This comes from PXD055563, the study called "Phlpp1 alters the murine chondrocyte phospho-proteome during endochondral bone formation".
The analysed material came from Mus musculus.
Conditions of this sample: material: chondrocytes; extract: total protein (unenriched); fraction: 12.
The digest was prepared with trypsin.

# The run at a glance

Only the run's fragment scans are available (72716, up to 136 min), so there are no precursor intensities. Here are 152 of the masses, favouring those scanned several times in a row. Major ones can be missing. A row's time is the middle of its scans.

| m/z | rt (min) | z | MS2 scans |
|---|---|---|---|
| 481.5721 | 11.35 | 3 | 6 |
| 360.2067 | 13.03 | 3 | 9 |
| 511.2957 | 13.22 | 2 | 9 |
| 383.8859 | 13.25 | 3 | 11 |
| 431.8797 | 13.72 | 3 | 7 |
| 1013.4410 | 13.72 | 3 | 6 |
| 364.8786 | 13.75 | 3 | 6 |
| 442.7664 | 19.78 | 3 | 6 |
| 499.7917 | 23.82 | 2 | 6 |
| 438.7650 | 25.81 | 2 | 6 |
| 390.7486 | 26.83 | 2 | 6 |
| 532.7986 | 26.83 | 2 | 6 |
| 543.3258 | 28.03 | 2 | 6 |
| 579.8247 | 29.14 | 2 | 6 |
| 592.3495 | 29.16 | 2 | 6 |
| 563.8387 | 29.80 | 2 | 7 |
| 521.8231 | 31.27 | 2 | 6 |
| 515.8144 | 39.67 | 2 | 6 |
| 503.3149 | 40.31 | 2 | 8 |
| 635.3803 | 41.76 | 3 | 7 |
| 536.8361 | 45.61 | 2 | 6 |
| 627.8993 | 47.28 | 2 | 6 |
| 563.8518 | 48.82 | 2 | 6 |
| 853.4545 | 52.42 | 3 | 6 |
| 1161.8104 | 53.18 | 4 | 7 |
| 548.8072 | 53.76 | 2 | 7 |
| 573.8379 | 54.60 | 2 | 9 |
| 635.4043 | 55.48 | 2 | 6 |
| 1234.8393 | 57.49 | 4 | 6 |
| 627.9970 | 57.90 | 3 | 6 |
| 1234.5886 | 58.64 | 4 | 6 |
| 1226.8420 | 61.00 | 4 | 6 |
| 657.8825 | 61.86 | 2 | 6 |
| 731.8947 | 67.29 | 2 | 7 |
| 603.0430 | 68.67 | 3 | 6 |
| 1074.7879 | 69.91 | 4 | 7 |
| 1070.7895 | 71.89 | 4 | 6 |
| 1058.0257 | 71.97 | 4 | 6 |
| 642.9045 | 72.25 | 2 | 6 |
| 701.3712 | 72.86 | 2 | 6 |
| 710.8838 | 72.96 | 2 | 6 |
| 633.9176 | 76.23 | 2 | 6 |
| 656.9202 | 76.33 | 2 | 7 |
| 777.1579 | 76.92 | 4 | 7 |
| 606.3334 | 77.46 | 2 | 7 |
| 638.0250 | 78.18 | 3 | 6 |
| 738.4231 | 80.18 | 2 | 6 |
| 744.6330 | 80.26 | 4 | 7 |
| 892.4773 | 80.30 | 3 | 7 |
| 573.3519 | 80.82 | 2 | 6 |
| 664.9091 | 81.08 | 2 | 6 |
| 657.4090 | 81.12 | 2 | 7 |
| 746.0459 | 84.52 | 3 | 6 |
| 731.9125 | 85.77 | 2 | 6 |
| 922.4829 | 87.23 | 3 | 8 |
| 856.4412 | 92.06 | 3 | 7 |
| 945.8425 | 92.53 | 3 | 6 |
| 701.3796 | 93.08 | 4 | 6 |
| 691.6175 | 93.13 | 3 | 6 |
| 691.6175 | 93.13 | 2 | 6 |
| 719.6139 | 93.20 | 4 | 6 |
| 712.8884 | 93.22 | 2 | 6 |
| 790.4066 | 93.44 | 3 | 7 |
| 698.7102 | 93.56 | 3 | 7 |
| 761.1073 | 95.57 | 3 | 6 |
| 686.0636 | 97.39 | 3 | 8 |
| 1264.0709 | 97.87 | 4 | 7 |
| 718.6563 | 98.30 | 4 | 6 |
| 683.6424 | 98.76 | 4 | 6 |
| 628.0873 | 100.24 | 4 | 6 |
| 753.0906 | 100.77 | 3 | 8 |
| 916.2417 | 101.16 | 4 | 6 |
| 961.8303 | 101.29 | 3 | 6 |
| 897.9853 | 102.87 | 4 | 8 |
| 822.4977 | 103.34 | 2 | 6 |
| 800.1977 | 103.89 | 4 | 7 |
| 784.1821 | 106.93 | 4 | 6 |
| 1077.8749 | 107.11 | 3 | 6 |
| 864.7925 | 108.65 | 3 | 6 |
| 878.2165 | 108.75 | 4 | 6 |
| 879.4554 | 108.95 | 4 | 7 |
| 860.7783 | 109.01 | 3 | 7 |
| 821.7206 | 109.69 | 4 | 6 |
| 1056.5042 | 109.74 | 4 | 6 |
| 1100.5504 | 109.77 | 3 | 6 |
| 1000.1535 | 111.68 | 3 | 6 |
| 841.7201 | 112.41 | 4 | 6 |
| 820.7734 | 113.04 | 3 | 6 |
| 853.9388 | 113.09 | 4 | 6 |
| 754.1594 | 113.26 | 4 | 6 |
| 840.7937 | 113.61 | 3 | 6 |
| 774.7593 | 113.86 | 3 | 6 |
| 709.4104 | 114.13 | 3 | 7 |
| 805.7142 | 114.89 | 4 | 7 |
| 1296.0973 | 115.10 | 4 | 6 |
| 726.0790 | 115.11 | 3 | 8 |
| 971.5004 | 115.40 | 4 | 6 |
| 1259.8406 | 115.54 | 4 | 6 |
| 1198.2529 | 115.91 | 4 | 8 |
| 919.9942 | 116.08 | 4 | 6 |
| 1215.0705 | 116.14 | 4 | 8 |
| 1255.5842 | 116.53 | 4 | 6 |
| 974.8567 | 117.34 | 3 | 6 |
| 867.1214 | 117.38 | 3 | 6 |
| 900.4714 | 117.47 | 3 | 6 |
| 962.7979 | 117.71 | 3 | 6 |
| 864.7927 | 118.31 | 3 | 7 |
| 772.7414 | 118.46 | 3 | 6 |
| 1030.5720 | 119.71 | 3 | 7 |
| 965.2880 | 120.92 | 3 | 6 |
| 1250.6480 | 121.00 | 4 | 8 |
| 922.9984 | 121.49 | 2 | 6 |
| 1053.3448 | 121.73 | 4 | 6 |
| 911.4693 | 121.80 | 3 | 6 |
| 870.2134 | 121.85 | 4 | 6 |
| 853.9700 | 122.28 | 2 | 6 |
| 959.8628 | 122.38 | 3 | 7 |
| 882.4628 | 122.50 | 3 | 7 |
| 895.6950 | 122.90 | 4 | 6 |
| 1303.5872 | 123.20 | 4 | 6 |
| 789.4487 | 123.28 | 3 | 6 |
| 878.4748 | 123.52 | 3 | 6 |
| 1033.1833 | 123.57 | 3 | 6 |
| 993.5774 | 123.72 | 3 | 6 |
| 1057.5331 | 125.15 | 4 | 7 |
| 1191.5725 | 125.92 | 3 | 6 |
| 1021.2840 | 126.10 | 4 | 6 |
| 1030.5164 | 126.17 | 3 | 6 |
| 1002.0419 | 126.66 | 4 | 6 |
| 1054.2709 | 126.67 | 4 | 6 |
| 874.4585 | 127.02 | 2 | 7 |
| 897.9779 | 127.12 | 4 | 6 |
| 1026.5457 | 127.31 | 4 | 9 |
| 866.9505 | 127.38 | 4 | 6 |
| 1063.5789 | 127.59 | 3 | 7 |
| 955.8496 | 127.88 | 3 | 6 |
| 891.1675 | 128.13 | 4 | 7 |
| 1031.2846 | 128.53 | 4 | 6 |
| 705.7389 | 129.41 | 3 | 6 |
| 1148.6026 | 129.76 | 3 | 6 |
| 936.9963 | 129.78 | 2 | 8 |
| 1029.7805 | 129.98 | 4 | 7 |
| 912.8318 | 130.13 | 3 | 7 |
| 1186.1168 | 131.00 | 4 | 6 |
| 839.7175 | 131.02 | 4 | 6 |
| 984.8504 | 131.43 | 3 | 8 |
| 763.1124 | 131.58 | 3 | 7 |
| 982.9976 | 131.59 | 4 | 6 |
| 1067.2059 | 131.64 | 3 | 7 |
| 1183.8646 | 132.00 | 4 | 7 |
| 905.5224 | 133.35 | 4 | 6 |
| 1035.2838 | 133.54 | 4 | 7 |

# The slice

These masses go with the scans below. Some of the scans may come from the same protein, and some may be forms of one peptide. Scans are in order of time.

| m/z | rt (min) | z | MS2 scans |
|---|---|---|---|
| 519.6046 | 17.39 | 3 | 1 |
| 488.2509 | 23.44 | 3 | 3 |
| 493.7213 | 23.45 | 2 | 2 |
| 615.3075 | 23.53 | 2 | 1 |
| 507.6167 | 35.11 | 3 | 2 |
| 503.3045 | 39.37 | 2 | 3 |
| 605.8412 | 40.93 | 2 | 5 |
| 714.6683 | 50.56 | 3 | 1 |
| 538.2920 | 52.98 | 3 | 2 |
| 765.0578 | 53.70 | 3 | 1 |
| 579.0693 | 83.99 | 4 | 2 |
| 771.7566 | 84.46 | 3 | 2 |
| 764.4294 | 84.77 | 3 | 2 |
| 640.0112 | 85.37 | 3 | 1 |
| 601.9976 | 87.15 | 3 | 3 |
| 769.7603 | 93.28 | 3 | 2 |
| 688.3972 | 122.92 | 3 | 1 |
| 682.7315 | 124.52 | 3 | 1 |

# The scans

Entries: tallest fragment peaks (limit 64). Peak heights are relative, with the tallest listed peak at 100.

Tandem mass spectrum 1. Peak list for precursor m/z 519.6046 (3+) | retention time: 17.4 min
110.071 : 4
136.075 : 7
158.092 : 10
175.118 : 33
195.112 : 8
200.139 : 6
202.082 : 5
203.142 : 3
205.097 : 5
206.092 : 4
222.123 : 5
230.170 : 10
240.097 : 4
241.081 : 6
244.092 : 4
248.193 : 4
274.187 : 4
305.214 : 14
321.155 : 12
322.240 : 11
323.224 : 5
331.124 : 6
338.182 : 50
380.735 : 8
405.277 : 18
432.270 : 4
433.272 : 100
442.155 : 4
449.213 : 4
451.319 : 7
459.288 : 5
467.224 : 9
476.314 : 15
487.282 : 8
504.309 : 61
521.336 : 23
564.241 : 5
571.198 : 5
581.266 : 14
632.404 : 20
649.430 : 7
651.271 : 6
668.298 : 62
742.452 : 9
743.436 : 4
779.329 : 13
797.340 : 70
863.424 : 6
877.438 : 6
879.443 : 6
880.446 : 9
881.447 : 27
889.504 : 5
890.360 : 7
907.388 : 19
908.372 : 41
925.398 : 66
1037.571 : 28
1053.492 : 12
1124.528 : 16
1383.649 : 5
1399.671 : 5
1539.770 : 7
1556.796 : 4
Interpretation: QAK(+304.21)QESNEYR
How sure: 99%
Source protein: Vimentin (Vim, P20152)
Assignments:
y1: 175.118
y2: 338.182
y3: 467.224
y4: 581.266
y5: 668.298
y6: 797.340
y7: 925.398
b3: 632.404
b4^2: 380.735
b5: 889.504
y1-17: 158.092
y2-17: 321.155
y3-18: 449.213
y4-17: 564.241
y5-17: 651.271
y6-18: 779.329
y7-18: 907.388
y7-17: 908.372
b4-18: 742.452
b4-17: 743.436
precursor: 1556.796
int. SN: 202.082
int. NE: 244.092
int. ESN: 331.124
immonium Y: 136.075
intact tag: 305.214

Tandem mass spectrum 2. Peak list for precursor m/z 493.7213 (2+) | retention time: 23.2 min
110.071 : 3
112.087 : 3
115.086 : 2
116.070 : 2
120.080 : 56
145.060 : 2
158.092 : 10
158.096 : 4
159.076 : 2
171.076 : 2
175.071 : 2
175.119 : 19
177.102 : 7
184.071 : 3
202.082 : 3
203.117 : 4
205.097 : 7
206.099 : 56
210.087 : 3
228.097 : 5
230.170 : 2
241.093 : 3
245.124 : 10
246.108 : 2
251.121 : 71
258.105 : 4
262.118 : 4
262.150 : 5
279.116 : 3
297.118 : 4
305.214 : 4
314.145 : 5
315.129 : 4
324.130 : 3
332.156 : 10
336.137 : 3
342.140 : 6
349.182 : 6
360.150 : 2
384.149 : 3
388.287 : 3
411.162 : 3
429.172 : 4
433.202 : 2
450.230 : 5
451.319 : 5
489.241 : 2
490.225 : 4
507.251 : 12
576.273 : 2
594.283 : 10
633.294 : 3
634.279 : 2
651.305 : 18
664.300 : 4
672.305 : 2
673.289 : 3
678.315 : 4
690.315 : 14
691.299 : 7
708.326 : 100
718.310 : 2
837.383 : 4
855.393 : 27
Interpretation: MFGGSGTSSR
How sure: 99%
Source protein: Vimentin (Vim, P20152)
Assignments:
y1: 175.119
y2: 262.150
y3: 349.182
y4: 450.230
y5: 507.251
y6: 594.283
y7: 651.305
y8: 708.326
y9: 855.393
b2: 279.116
b3: 336.137
y1-17: 158.092
y2-17: 245.124
y3-17: 332.156
y4-17: 433.202
y5-18: 489.241
y5-17: 490.225
y6-18: 576.273
y7-18: 633.294
y7-17: 634.279
y8-18: 690.315
y8-17: 691.299
y9-18: 837.383
a2: 251.121
int. GS: 145.060
int. GT: 159.076
int. SS: 175.071
int. FG-28: 177.102
int. GGS-18: 184.071
int. GGS: 202.082
int. FG: 205.097
int. SGT-18: 228.097
int. SGT: 246.108
int. FGG: 262.118
immonium R-17: 112.087
immonium F: 120.080

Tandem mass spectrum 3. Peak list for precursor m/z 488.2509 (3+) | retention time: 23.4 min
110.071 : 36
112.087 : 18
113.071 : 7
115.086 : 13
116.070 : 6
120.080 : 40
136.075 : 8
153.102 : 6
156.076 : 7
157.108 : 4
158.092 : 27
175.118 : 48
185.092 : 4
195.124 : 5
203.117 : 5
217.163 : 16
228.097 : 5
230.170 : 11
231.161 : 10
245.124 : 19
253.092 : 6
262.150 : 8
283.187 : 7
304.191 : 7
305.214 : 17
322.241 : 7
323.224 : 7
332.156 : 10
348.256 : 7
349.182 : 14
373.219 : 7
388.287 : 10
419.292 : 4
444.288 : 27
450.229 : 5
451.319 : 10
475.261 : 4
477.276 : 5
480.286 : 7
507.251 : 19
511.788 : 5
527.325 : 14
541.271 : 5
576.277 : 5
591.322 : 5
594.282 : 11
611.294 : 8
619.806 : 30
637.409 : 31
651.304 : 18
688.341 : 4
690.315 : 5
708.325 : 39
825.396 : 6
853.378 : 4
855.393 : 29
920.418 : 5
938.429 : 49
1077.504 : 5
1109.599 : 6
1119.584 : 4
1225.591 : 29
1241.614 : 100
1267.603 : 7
Relative to scan 2, this peptide measures about 476.30 Da heavier. Recurring here: that scan's y2, y3, y4, y5, y6, y7, y8 and y9.
Interpretation: (+304.21)-RM(+15.99)FGGSGTSSR
How sure: 99%
Source protein: Vimentin (Vim, P20152)
Assignments:
y1: 175.118
y2: 262.150
y3: 349.182
y4: 450.229
y5: 507.251
y6: 594.282
y7: 651.304
y8: 708.325
y9: 855.393
b1^2: 231.161
y1-18: 157.108
y1-17: 158.092
y2-17: 245.124
y3-17: 332.156
y6-18: 576.277
y8-18: 690.315
y10-64: 938.429
b2-17: 591.322
immonium R-17: 112.087
immonium F: 120.080
intact tag: 305.214

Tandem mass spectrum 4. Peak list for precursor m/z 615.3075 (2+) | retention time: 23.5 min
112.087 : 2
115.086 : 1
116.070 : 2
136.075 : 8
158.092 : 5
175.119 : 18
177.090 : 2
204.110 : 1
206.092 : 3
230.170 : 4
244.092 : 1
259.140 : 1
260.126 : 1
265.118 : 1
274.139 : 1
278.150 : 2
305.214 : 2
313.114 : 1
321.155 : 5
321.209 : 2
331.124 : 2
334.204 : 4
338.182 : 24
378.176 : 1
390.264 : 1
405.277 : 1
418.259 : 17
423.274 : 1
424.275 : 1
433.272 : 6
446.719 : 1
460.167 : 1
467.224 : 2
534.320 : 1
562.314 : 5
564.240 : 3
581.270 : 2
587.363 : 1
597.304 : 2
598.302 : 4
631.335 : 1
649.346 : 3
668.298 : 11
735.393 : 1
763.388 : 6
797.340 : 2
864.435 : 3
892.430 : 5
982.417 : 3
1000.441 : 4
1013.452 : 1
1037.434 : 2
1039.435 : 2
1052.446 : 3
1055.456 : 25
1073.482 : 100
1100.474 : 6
Compared with scan 1, the neutral mass is about 327.19 Da lighter. Shared peaks include that scan's y1, y2, y3, y4, y5 and y6. Moved by the same mass: scan 1's b5 to 562.314 (b2 here).
Interpretation: (+304.21)-QESNEYR
How sure: 99%
Source protein: Vimentin (Vim, P20152)
Assignments:
y1: 175.119
y2: 338.182
y3: 467.224
y4: 581.270
y5: 668.298
y6: 797.340
b1: 433.272
b2: 562.314
b3: 649.346
b4: 763.388
b5: 892.430
y1-17: 158.092
y2-17: 321.155
y4-17: 564.240
b3-18: 631.335
a1: 405.277
a2: 534.320
a4: 735.393
a5: 864.435
int. ESN-18: 313.114
int. ESN: 331.124
int. ESNE: 460.167
immonium R-17: 112.087
immonium Y: 136.075
intact tag: 305.214

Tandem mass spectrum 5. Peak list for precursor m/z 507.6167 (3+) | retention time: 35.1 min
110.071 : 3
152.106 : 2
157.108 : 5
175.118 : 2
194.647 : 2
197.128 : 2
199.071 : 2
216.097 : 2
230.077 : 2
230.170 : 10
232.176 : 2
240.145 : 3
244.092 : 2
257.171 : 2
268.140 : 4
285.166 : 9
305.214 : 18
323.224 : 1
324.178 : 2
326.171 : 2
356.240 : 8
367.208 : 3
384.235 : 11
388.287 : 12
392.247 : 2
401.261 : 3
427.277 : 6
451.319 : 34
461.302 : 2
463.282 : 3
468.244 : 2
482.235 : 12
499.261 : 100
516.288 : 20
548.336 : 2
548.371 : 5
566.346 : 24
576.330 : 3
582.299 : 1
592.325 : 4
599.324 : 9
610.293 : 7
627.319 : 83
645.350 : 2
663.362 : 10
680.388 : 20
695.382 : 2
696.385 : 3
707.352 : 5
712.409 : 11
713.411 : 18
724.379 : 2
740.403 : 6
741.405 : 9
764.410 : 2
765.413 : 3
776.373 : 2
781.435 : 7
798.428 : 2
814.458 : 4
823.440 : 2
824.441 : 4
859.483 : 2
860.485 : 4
Interpretation: RQVDQLTNDK(+304.21)
How sure: 99%
Source protein: Vimentin (Vim, P20152)
Assignments:
y1: 451.319
y2: 566.346
y3: 680.388
y4: 781.435
b2: 285.166
b3: 384.235
b4: 499.261
b5: 627.319
b6: 740.403
y2-18: 548.336
y3-17: 663.362
y4-17: 764.410
b2-17: 268.140
b3-17: 367.208
b4-17: 482.235
b5-17: 610.293
b7-18: 823.440
a2: 257.171
a3: 356.240
a5: 599.324
a6: 712.409
int. TN: 216.097
int. ND: 230.077
int. DQ: 244.092
intact tag: 305.214

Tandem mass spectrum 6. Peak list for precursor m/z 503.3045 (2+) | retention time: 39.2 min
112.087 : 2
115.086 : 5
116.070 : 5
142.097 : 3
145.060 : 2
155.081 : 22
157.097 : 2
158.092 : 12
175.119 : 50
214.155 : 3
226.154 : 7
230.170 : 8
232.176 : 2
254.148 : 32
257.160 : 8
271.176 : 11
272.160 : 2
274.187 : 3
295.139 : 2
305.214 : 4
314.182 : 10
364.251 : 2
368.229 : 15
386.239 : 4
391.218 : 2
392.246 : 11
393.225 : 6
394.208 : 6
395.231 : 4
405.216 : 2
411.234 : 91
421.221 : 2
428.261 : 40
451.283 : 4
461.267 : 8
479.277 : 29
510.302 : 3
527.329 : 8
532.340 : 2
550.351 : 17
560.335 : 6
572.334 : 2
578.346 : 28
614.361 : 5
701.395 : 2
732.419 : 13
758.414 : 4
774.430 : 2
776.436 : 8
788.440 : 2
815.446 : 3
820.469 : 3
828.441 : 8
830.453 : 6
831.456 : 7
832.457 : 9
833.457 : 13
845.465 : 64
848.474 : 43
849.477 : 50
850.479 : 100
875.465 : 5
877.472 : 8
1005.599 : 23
Interpretation: (+304.21)-SSVPGVR
How sure: 99%
Source protein: Vimentin (Vim, P20152)
Assignments:
y1: 175.119
y2: 274.187
y4: 428.261
y5: 527.329
y6: 614.361
b1: 392.246
b2: 479.277
b3: 578.346
b5: 732.419
y1-17: 158.092
y2-17: 257.160
y3-17: 314.182
y4-17: 411.234
y5-17: 510.302
b2-18: 461.267
b3-18: 560.335
a1: 364.251
a2: 451.283
a3: 550.351
precursor: 1005.599
int. PG: 155.081
int. GV: 157.097
int. VPG: 254.148
immonium R-17: 112.087
intact tag: 305.214

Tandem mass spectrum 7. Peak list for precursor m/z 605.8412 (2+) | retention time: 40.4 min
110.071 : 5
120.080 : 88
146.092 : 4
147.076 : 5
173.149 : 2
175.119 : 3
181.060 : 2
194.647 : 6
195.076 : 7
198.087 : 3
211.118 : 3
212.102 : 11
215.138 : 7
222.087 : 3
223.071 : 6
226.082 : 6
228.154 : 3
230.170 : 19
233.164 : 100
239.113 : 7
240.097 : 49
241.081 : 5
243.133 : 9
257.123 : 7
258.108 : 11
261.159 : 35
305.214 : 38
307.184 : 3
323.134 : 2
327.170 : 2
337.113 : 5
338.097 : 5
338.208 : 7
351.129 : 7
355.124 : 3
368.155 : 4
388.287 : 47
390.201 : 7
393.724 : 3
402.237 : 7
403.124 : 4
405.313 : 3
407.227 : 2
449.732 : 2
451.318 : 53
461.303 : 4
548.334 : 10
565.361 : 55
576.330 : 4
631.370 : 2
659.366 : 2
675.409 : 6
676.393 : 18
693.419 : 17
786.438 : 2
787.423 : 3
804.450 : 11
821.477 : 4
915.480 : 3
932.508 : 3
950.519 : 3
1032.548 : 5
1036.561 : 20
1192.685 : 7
Interpretation: FLEQQNK(+304.21)
How sure: 99%
Source protein: Vimentin (Vim, P20152) (or a close relative)
Assignments:
y1: 451.318
y2: 565.361
y3: 693.419
y4: 821.477
y5: 950.519
b2: 261.159
b3: 390.201
y2-17: 548.334
y3-18: 675.409
y3-17: 676.393
y4-17: 804.450
y5-18: 932.508
a2: 233.164
int. LE-28: 215.138
int. EQ-18: 240.097
int. LE: 243.133
int. QQ: 257.123
int. EQ: 258.108
immonium F: 120.080
intact tag: 305.214

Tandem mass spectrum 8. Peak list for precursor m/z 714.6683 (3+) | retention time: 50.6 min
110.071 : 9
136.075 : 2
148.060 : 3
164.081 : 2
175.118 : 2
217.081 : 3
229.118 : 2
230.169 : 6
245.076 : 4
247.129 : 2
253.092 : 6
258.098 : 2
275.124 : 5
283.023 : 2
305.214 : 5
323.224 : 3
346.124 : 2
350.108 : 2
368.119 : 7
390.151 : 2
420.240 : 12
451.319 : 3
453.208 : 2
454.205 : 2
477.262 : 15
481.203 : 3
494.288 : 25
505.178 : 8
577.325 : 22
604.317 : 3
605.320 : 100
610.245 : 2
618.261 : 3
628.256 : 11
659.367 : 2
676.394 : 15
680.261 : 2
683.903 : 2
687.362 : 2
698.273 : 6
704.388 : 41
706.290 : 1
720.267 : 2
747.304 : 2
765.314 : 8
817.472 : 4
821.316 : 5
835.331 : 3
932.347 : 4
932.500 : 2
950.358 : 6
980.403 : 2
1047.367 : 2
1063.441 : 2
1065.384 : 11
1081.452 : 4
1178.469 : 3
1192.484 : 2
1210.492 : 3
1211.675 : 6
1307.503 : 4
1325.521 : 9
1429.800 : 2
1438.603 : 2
Interpretation: (+304.21)-DGQVIN(+0.98)ETSQHHDDLE
How sure: 99%
Source protein: Vimentin (Vim, P20152)
Assignments:
y1: 148.060
y5: 628.256
y6: 765.314
y8: 980.403
y9: 1081.452
y10: 1210.492
y11: 1325.521
y12: 1438.603
b1: 420.240
b2: 477.262
b3: 605.320
b4: 704.388
b5: 817.472
b6: 932.500
y5-18: 610.245
y6-18: 747.304
y9-18: 1063.441
y10-18: 1192.484
y11-18: 1307.503
b4-17: 687.362
a3: 577.325
a4: 676.394
int. N(+0.98)E-28: 217.081
int. IN(+0.98): 229.118
int. N(+0.98)E: 245.076
int. HH-28: 247.129
int. HD: 253.092
int. HH: 275.124
int. N(+0.98)ET: 346.124
int. HDD: 368.119
int. HHD: 390.151
int. TSQH: 454.205
int. HDDL: 481.203
int. HHDD: 505.178
immonium H: 110.071
intact tag: 305.214

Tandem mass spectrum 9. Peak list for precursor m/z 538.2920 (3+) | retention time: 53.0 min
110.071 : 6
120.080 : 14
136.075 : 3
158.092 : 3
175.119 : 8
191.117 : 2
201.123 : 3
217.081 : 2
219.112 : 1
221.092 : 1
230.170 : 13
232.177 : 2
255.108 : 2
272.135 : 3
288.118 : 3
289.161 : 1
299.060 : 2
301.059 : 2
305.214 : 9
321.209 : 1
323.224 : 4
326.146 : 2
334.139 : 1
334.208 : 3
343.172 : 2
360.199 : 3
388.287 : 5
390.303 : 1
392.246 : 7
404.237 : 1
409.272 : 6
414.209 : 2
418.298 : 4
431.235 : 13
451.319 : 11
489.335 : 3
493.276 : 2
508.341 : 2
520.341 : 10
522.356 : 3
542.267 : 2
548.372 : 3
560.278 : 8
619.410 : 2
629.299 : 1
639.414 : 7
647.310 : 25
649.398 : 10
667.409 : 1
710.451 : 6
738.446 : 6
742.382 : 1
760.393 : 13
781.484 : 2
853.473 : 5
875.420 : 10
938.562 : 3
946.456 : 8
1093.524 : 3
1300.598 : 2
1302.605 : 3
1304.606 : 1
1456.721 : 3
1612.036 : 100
Interpretation: SK(+304.21)FADLSEAANR
How sure: 99%
Source protein: Vimentin (Vim, P20152)
Assignments:
y1: 175.119
y2: 289.161
y3: 360.199
y4: 431.235
y5: 560.278
y6: 647.310
y7: 760.393
y8: 875.420
y9: 946.456
y10: 1093.524
b2: 520.341
b3: 667.409
b3^2: 334.208
b4: 738.446
b5: 853.473
y1-17: 158.092
y2-17: 272.135
y3-17: 343.172
y4-17: 414.209
y5-18: 542.267
y6-18: 629.299
y7-18: 742.382
b3-18: 649.398
a3: 639.414
a4: 710.451
int. FA-28: 191.117
int. LS: 201.123
int. SE: 217.081
int. FA: 219.112
int. SEA: 288.118
int. FAD: 334.139
immonium F: 120.080
intact tag: 305.214

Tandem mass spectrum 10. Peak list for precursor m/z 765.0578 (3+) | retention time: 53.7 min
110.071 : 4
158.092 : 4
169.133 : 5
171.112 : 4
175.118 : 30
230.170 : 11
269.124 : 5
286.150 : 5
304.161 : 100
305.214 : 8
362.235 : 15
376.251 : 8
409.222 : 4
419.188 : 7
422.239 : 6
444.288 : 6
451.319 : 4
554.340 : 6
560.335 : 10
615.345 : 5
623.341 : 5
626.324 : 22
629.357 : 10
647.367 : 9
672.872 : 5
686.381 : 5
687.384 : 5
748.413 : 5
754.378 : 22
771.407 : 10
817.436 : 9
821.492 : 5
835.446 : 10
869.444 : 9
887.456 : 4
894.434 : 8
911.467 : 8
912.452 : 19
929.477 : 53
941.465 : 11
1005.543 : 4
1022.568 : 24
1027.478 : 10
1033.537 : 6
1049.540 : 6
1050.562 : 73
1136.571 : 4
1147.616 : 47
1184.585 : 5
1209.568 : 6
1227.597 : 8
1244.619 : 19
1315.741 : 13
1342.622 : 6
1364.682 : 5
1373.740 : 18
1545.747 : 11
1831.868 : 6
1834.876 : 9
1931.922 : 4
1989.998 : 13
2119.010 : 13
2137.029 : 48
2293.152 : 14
Interpretation: (+304.21)-GPTSTSVDSIDGTPVRDER
How sure: 99%
Source protein: Regulation of nuclear pre-mRNA domain-containing protein 2 (Rprd2, Q6NXI6)
Assignments:
y1: 175.118
y2: 304.161
y3: 419.188
y6: 771.407
y8: 929.477
y11: 1244.619
y14: 1545.747
y17: 1834.876
y18: 1931.922
b1: 362.235
b3: 560.335
b4: 647.367
b5: 748.413
b6: 835.446
b8: 1049.540
b9: 1136.571
b11: 1364.682
b17: 1989.998
y1-17: 158.092
y2-18: 286.150
y6-17: 754.378
y8-18: 911.467
y8-17: 912.452
y9-17: 1027.478
y11-17: 1227.597
y12-17: 1342.622
b4-18: 629.357
b6-18: 817.436
precursor: 2293.152
intact tag: 305.214

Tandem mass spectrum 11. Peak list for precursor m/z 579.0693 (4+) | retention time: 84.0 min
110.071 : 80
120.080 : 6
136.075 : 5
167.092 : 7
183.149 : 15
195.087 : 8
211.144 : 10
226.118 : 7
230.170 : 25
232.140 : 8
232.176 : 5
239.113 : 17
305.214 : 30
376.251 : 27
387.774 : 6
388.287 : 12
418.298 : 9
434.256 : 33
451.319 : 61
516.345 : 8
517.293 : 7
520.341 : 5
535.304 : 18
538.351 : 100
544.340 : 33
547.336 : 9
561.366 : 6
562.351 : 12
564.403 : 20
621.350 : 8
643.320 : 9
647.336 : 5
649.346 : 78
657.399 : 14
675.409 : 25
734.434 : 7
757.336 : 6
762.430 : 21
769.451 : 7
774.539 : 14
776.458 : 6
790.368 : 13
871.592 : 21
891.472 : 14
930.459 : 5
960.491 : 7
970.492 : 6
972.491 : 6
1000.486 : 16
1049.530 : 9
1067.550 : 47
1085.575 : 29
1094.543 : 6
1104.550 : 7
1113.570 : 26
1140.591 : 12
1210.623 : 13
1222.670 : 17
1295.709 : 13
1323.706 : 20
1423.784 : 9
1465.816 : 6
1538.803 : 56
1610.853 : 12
Interpretation: (+304.21)-ETNLESLPLVDTHSK(+304.21) with a sodium ion in place of a proton (+21.982 Da) (unlocalised)
How sure: 90%
Source protein: Vimentin (Vim, P20152)
Assignments:
y1: 451.319
y2: 538.351
y3: 675.409
y4: 776.458
b1: 434.256
b2: 535.304
b3: 649.346
b4: 762.430
b6: 1000.486
b7: 1113.570
b8: 1210.623
b9: 1323.706
y2-18: 520.341
y3-18: 657.399
b2-18: 517.293
a3: 621.350
a4: 734.434
a6: 972.491
a7: 1085.575
a9: 1295.709
int. LP-28: 183.149
int. LP: 211.144
int. TH: 239.113
immonium H: 110.071
intact tag: 305.214

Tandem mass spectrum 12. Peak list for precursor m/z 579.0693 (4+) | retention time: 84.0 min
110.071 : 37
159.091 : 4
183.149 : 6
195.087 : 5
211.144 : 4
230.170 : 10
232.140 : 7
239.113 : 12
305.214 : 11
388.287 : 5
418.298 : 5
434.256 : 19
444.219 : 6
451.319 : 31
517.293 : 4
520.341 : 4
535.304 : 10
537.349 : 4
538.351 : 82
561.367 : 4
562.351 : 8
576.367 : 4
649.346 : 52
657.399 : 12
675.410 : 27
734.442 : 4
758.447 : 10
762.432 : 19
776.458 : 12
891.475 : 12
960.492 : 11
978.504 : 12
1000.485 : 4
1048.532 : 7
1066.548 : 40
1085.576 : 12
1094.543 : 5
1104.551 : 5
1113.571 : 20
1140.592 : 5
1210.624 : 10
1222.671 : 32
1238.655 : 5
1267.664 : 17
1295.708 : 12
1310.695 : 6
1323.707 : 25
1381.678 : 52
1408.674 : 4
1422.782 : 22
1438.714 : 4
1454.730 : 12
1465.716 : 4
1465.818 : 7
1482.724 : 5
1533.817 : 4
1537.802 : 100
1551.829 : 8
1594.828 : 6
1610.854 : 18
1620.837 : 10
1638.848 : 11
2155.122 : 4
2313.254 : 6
Interpretation: unassigned

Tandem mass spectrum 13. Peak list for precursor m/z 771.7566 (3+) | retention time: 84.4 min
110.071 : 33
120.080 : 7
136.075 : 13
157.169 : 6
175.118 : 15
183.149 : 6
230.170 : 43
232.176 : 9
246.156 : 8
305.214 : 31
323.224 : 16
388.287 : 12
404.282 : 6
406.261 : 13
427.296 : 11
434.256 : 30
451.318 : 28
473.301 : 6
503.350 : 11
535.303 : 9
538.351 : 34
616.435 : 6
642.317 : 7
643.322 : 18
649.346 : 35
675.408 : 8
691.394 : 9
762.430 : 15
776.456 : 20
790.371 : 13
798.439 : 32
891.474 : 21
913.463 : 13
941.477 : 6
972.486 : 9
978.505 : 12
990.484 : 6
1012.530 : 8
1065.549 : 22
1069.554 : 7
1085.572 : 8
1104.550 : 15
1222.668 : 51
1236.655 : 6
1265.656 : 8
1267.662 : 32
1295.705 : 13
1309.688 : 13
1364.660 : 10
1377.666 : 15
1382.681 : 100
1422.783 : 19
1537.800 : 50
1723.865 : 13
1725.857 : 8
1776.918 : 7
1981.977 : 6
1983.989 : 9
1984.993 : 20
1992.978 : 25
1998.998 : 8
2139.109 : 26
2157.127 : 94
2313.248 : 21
The same neutral mass as scan 11, at another charge and at about the same time. A modification may sit on another residue here, which would move the fragments between the two sites. Shared peaks include scan 11's b1, b2, b3, b4, y1, y2, y3 and y4.
Interpretation: (+304.21)-ETNLESLPLVDTHSK(+304.21) + a sodium ion in place of a proton (+21.982 Da) (site open)
How sure: 90%
Source protein: Vimentin (Vim, P20152)
Assignments:
y1: 451.318
y2: 538.351
y3: 675.408
y4: 776.456
y5: 913.463
y6: 1012.530
y8: 1222.668
y10: 1422.783
b1: 434.256
b2: 535.303
b3: 649.346
b4: 762.430
b5: 891.474
b6: 978.505
b11: 1537.800
a1: 406.261
precursor: 2313.248
immonium H: 110.071
intact tag: 305.214

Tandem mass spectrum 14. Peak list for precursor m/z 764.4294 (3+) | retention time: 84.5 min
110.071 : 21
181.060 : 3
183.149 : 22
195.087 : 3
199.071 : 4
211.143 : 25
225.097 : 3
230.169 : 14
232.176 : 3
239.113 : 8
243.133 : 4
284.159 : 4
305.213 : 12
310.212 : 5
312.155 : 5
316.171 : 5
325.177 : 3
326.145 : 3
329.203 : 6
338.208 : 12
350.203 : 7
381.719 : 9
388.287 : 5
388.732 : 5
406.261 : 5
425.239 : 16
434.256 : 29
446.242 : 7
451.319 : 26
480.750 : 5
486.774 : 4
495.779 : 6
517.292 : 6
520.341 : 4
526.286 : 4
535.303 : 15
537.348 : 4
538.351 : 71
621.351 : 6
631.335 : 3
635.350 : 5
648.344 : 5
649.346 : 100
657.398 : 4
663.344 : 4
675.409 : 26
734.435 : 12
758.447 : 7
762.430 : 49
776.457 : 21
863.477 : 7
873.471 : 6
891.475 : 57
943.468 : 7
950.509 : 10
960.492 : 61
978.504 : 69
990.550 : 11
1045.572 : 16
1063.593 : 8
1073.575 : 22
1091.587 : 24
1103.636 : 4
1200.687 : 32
Against scan 13, this peptide measures about 21.98 Da lighter. The peaks in common include scan 13's b3, b4, b5, b6, y1, y2, y3 and y4. Moved by the same mass: scan 13's y6 to 990.550, y8 to 1200.687.
Interpretation: (+304.21)-ETNLESLPLVDTHSK(+304.21)
How sure: 99%
Source protein: Vimentin (Vim, P20152)
Assignments:
y1: 451.319
y2: 538.351
y3: 675.409
y3^2: 338.208
y4: 776.457
y4^2: 388.732
y5^2: 446.242
y6: 990.550
y6^2: 495.779
y7: 1103.636
y8: 1200.687
b1: 434.256
b2: 535.303
b3: 649.346
b4: 762.430
b5: 891.475
b6: 978.504
b7: 1091.587
y2-18: 520.341
y3-18: 657.398
y3-18^2: 329.203
y4-18: 758.447
y6-18^2: 486.774
b2-18: 517.292
b3-18: 631.335
b6-18: 960.492
b7-18: 1073.575
a1: 406.261
a3: 621.351
a4: 734.435
a5: 863.477
a6: 950.509
a7: 1063.593
int. LP-28: 183.149
int. LP: 211.143
int. HS: 225.097
int. TH: 239.113
int. LE: 243.133
int. PLV: 310.212
int. THS: 326.145
int. PLVD: 425.239
int. PLVDT: 526.286
int. PLVDTH: 663.344
immonium H: 110.071
intact tag: 305.213

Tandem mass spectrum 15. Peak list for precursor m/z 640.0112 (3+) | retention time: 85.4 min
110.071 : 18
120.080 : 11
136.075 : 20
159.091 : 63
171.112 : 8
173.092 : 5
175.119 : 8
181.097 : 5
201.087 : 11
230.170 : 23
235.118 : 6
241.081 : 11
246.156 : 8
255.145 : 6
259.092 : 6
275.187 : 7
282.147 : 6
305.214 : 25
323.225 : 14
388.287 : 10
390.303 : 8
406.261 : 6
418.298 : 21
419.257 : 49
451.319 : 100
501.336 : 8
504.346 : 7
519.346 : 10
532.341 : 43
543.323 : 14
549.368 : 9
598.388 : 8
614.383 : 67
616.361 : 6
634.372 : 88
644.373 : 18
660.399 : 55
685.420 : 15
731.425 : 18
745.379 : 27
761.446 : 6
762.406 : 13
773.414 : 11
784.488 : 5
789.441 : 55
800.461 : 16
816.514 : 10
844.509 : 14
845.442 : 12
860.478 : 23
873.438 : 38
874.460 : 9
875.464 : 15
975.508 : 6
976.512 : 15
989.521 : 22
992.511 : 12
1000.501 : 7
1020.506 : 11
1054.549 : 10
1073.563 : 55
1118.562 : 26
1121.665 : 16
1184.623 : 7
Interpretation: (+304.21)-NLQEAEEWYK(+304.21)
How sure: 99%
Source protein: Vimentin (Vim, P20152) (or a close relative)
Assignments:
y1: 451.319
y2: 614.383
y3: 800.461
b1: 419.257
b2: 532.341
b3: 660.399
b4: 789.441
b5: 860.478
b6: 989.521
b7: 1118.562
a2: 504.346
a4: 761.446
int. EA-28: 173.092
int. EA: 201.087
int. EE-18: 241.081
int. EE: 259.092
immonium Y: 136.075
immonium W: 159.091
intact tag: 305.214
Probably mixed in: (+304.21)-LTDPIPTTETSIAPR, charge 3, m/z 639.36; its peaks: y1 175.119, b2 519.346, y5 543.323, b3 634.372, y6 644.373, b4 731.425, y7 773.414, b5 844.509, y8 874.460, y9 975.508

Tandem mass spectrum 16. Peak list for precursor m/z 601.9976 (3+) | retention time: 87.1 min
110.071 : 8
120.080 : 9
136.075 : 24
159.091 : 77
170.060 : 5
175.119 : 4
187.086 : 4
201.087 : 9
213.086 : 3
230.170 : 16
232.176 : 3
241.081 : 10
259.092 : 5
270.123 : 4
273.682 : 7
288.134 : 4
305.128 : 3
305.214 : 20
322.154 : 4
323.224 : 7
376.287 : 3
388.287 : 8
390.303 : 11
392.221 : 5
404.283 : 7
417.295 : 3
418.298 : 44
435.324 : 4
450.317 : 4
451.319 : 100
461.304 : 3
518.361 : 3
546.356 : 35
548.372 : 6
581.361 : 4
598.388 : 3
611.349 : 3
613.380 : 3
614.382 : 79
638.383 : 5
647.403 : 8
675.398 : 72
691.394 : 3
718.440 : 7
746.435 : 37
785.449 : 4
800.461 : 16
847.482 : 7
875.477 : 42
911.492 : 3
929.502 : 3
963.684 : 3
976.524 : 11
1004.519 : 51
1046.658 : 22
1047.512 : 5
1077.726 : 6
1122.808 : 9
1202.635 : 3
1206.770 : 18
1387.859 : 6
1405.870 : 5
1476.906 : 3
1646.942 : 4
Compared with scan 15, this peptide measures about 114.04 Da lighter. The peaks in common include scan 15's y1, y2 and y3. Shifted by that mass: scan 15's b2 to 418.298 (b1 here), b3 to 546.356 (b2 here), b4 to 675.398 (b3 here), b5 to 746.435 (b4 here), b6 to 875.477 (b5 here).
Interpretation: (+304.21)-LQEAEEWYK(+304.21)
How sure: 99%
Source protein: Vimentin (Vim, P20152) (or a close relative)
Assignments:
y1: 451.319
y2: 614.382
y3: 800.461
y4: 929.502
b1: 418.298
b2: 546.356
b3: 675.398
b4: 746.435
b5: 875.477
b6: 1004.519
y3-17^2: 392.221
y4-18: 911.492
a1: 390.303
a2: 518.361
a3: 647.403
a4: 718.440
a5: 847.482
a6: 976.524
int. EA: 201.087
int. EE-18: 241.081
int. EE: 259.092
immonium Y: 136.075
immonium W: 159.091
intact tag: 305.214

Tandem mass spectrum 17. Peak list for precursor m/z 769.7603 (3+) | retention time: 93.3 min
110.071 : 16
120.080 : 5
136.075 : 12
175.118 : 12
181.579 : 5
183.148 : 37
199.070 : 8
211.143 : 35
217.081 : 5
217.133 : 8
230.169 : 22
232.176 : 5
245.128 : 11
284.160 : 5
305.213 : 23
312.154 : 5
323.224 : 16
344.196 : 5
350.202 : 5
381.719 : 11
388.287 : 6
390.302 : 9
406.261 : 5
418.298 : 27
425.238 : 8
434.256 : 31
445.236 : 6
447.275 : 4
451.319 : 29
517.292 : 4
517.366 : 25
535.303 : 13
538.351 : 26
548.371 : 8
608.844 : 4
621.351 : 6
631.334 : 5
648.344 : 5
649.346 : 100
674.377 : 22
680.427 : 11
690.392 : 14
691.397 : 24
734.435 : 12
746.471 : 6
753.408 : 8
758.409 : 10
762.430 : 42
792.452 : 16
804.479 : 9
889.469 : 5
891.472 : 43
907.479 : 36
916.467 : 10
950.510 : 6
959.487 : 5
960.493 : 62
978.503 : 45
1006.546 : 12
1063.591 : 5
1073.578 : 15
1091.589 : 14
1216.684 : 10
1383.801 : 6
Relative to scan 14, this peptide measures about 15.99 Da heavier. Shared peaks include scan 14's b2, b3, b4, b5, b6, b7, y1 and y2. Shifted by that mass: that scan's y4 to 792.452, y6 to 1006.546, y8 to 1216.684.
Interpretation: (+304.21)-ETNLESLPLVDTH(+15.99)SK(+304.21)
How sure: 75%
Competing matches: something else, 25%
Source protein: Vimentin (Vim, P20152), if the peptide is right
Assignments:
y1: 451.319
y2: 538.351
y4: 792.452
y5: 907.479
y6: 1006.546
y8: 1216.684
y8^2: 608.844
b1: 434.256
b2: 535.303
b3: 649.346
b4: 762.430
b5: 891.472
b6: 978.503
b7: 1091.589
y3-17: 674.377
y5-18: 889.469
y5-18^2: 445.236
b2-18: 517.292
b3-18: 631.334
b6-18: 960.493
b7-18: 1073.578
a1: 406.261
a3: 621.351
a4: 734.435
a6: 950.510
a7: 1063.591
int. LP-28: 183.148
int. ES-18: 199.070
int. LP: 211.143
int. ES: 217.081
int. PLVD: 425.238
immonium H: 110.071
intact tag: 305.213

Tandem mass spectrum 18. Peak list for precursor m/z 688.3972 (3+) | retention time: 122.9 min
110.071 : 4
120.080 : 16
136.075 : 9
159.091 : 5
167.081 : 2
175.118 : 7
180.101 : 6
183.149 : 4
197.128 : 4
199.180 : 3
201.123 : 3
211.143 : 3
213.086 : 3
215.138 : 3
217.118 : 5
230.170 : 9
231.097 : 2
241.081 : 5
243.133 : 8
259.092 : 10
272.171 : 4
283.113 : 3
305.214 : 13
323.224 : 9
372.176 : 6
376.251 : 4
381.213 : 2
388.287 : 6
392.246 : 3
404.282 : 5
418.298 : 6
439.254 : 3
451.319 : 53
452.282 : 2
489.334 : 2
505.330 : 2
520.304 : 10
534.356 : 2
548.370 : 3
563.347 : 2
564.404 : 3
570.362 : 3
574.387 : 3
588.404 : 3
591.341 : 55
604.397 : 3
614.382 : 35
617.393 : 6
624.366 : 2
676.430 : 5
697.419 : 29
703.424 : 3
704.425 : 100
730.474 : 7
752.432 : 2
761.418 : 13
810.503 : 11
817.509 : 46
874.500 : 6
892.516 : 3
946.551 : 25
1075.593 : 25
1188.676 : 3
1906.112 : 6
Interpretation: (+304.21)-SQALIEELLM(+15.99)YK(+304.21) at M+1
How sure: 99%
Source protein: Regulation of nuclear pre-mRNA domain-containing protein 2 (Rprd2, Q6NXI6)
Assignments:
y1: 451.319
y2: 614.382
y3: 761.418
y3^2: 381.213
y4: 874.500
b1: 392.246
b2: 520.304
b3: 591.341
b4: 704.425
b5: 817.509
b6: 946.551
b7: 1075.593
b8: 1188.676
y3-64: 697.419
y4-64: 810.503
a3: 563.347
a4: 676.430
int. IE-28: 215.138
int. EE-28: 231.097
int. EE-18: 241.081
int. IE: 243.133
int. EE: 259.092
int. IEE: 372.176
immonium Y: 136.075
intact tag: 305.214

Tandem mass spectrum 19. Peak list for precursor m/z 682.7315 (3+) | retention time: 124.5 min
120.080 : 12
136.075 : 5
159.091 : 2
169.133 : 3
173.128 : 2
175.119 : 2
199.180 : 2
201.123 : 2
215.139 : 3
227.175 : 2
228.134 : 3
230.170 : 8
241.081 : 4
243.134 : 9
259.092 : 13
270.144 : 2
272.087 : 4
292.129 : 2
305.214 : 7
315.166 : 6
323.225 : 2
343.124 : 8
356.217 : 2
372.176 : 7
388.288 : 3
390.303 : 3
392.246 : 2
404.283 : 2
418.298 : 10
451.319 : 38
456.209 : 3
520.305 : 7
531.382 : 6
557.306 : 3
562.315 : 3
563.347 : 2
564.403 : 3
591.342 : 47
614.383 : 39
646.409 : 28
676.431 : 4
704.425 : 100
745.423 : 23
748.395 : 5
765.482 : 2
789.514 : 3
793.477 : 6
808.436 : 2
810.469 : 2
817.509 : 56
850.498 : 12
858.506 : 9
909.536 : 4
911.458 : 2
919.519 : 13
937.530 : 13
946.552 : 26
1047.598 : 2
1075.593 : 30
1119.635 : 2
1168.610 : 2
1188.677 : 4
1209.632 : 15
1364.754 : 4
Interpretation: (+304.21)-SQALIEELLMYK(+304.21)
How sure: 99%
Source protein: Regulation of nuclear pre-mRNA domain-containing protein 2 (Rprd2, Q6NXI6)
Assignments:
y1: 451.319
y2: 614.383
y3: 745.423
y4: 858.506
b1: 392.246
b2: 520.305
b3: 591.342
b4: 704.425
b5: 817.509
b6: 946.552
b7: 1075.593
b8: 1188.677
a3: 563.347
a4: 676.431
a5: 789.514
a7: 1047.598
int. LI-28: 199.180
int. IE-28: 215.139
int. LI: 227.175
int. EE-18: 241.081
int. IE: 243.134
int. EE: 259.092
int. LIE: 356.217
int. IEE: 372.176
immonium Y: 136.075
intact tag: 305.214

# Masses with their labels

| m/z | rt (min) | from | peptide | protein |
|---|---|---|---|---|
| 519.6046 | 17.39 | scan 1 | QAK(+304.21)QESNEYR | Vim |
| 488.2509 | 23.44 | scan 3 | (+304.21)-RM(+15.99)FGGSGTSSR | Vim |
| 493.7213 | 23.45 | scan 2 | MFGGSGTSSR | Vim |
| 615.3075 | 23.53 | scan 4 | (+304.21)-QESNEYR | Vim |
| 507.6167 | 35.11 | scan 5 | RQVDQLTNDK(+304.21) | Vim |
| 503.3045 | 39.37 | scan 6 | (+304.21)-SSVPGVR | Vim |
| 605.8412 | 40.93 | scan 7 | FLEQQNK(+304.21) | Vim (or a close relative) |
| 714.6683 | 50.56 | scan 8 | (+304.21)-DGQVIN(+0.98)ETSQHHDDLE | Vim |
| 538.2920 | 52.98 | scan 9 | SK(+304.21)FADLSEAANR | Vim |
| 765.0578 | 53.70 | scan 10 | (+304.21)-GPTSTSVDSIDGTPVRDER | Rprd2 |
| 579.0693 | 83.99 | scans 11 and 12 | (+304.21)-ETNLESLPLVDTHSK(+304.21) with a sodium ion in place of a proton (+21.982 Da); the site is not settled | Vim |
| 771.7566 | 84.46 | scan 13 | (+304.21)-ETNLESLPLVDTHSK(+304.21) plus a sodium ion in place of a proton (+21.982 Da), site not determined | Vim |
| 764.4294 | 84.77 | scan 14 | (+304.21)-ETNLESLPLVDTHSK(+304.21) | Vim |
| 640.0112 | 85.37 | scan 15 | (+304.21)-NLQEAEEWYK(+304.21) | Vim (or a close relative) |
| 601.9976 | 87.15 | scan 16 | (+304.21)-LQEAEEWYK(+304.21) | Vim (or a close relative) |
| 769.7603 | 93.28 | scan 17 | (+304.21)-ETNLESLPLVDTH(+15.99)SK(+304.21) (uncertain) | Vim, if the peptide is right |
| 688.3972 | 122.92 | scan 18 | (+304.21)-SQALIEELLM(+15.99)YK(+304.21) at M+1 | Rprd2 |
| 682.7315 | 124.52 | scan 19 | (+304.21)-SQALIEELLMYK(+304.21) | Rprd2 |

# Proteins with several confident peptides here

- Scans 1, 2, 3, 4, 5, 6, 7, 8, 9, 11, 13, 14, 15 and 16: 12 peptides of Vimentin (Vim, P20152). These scans cover residues 13-23, 72-78, 123-129, 159-168, 283-304, 311-320, 425-439 and 451-466 of its 466 residues. 3 of the peptides could also come from a close relative. Scan 17 may belong here too.
- Scans 10, 18 and 19: 2 peptides of Regulation of nuclear pre-mRNA domain-containing protein 2 (Rprd2, Q6NXI6). These scans cover residues 208-219 and 730-748 of its 1469 residues.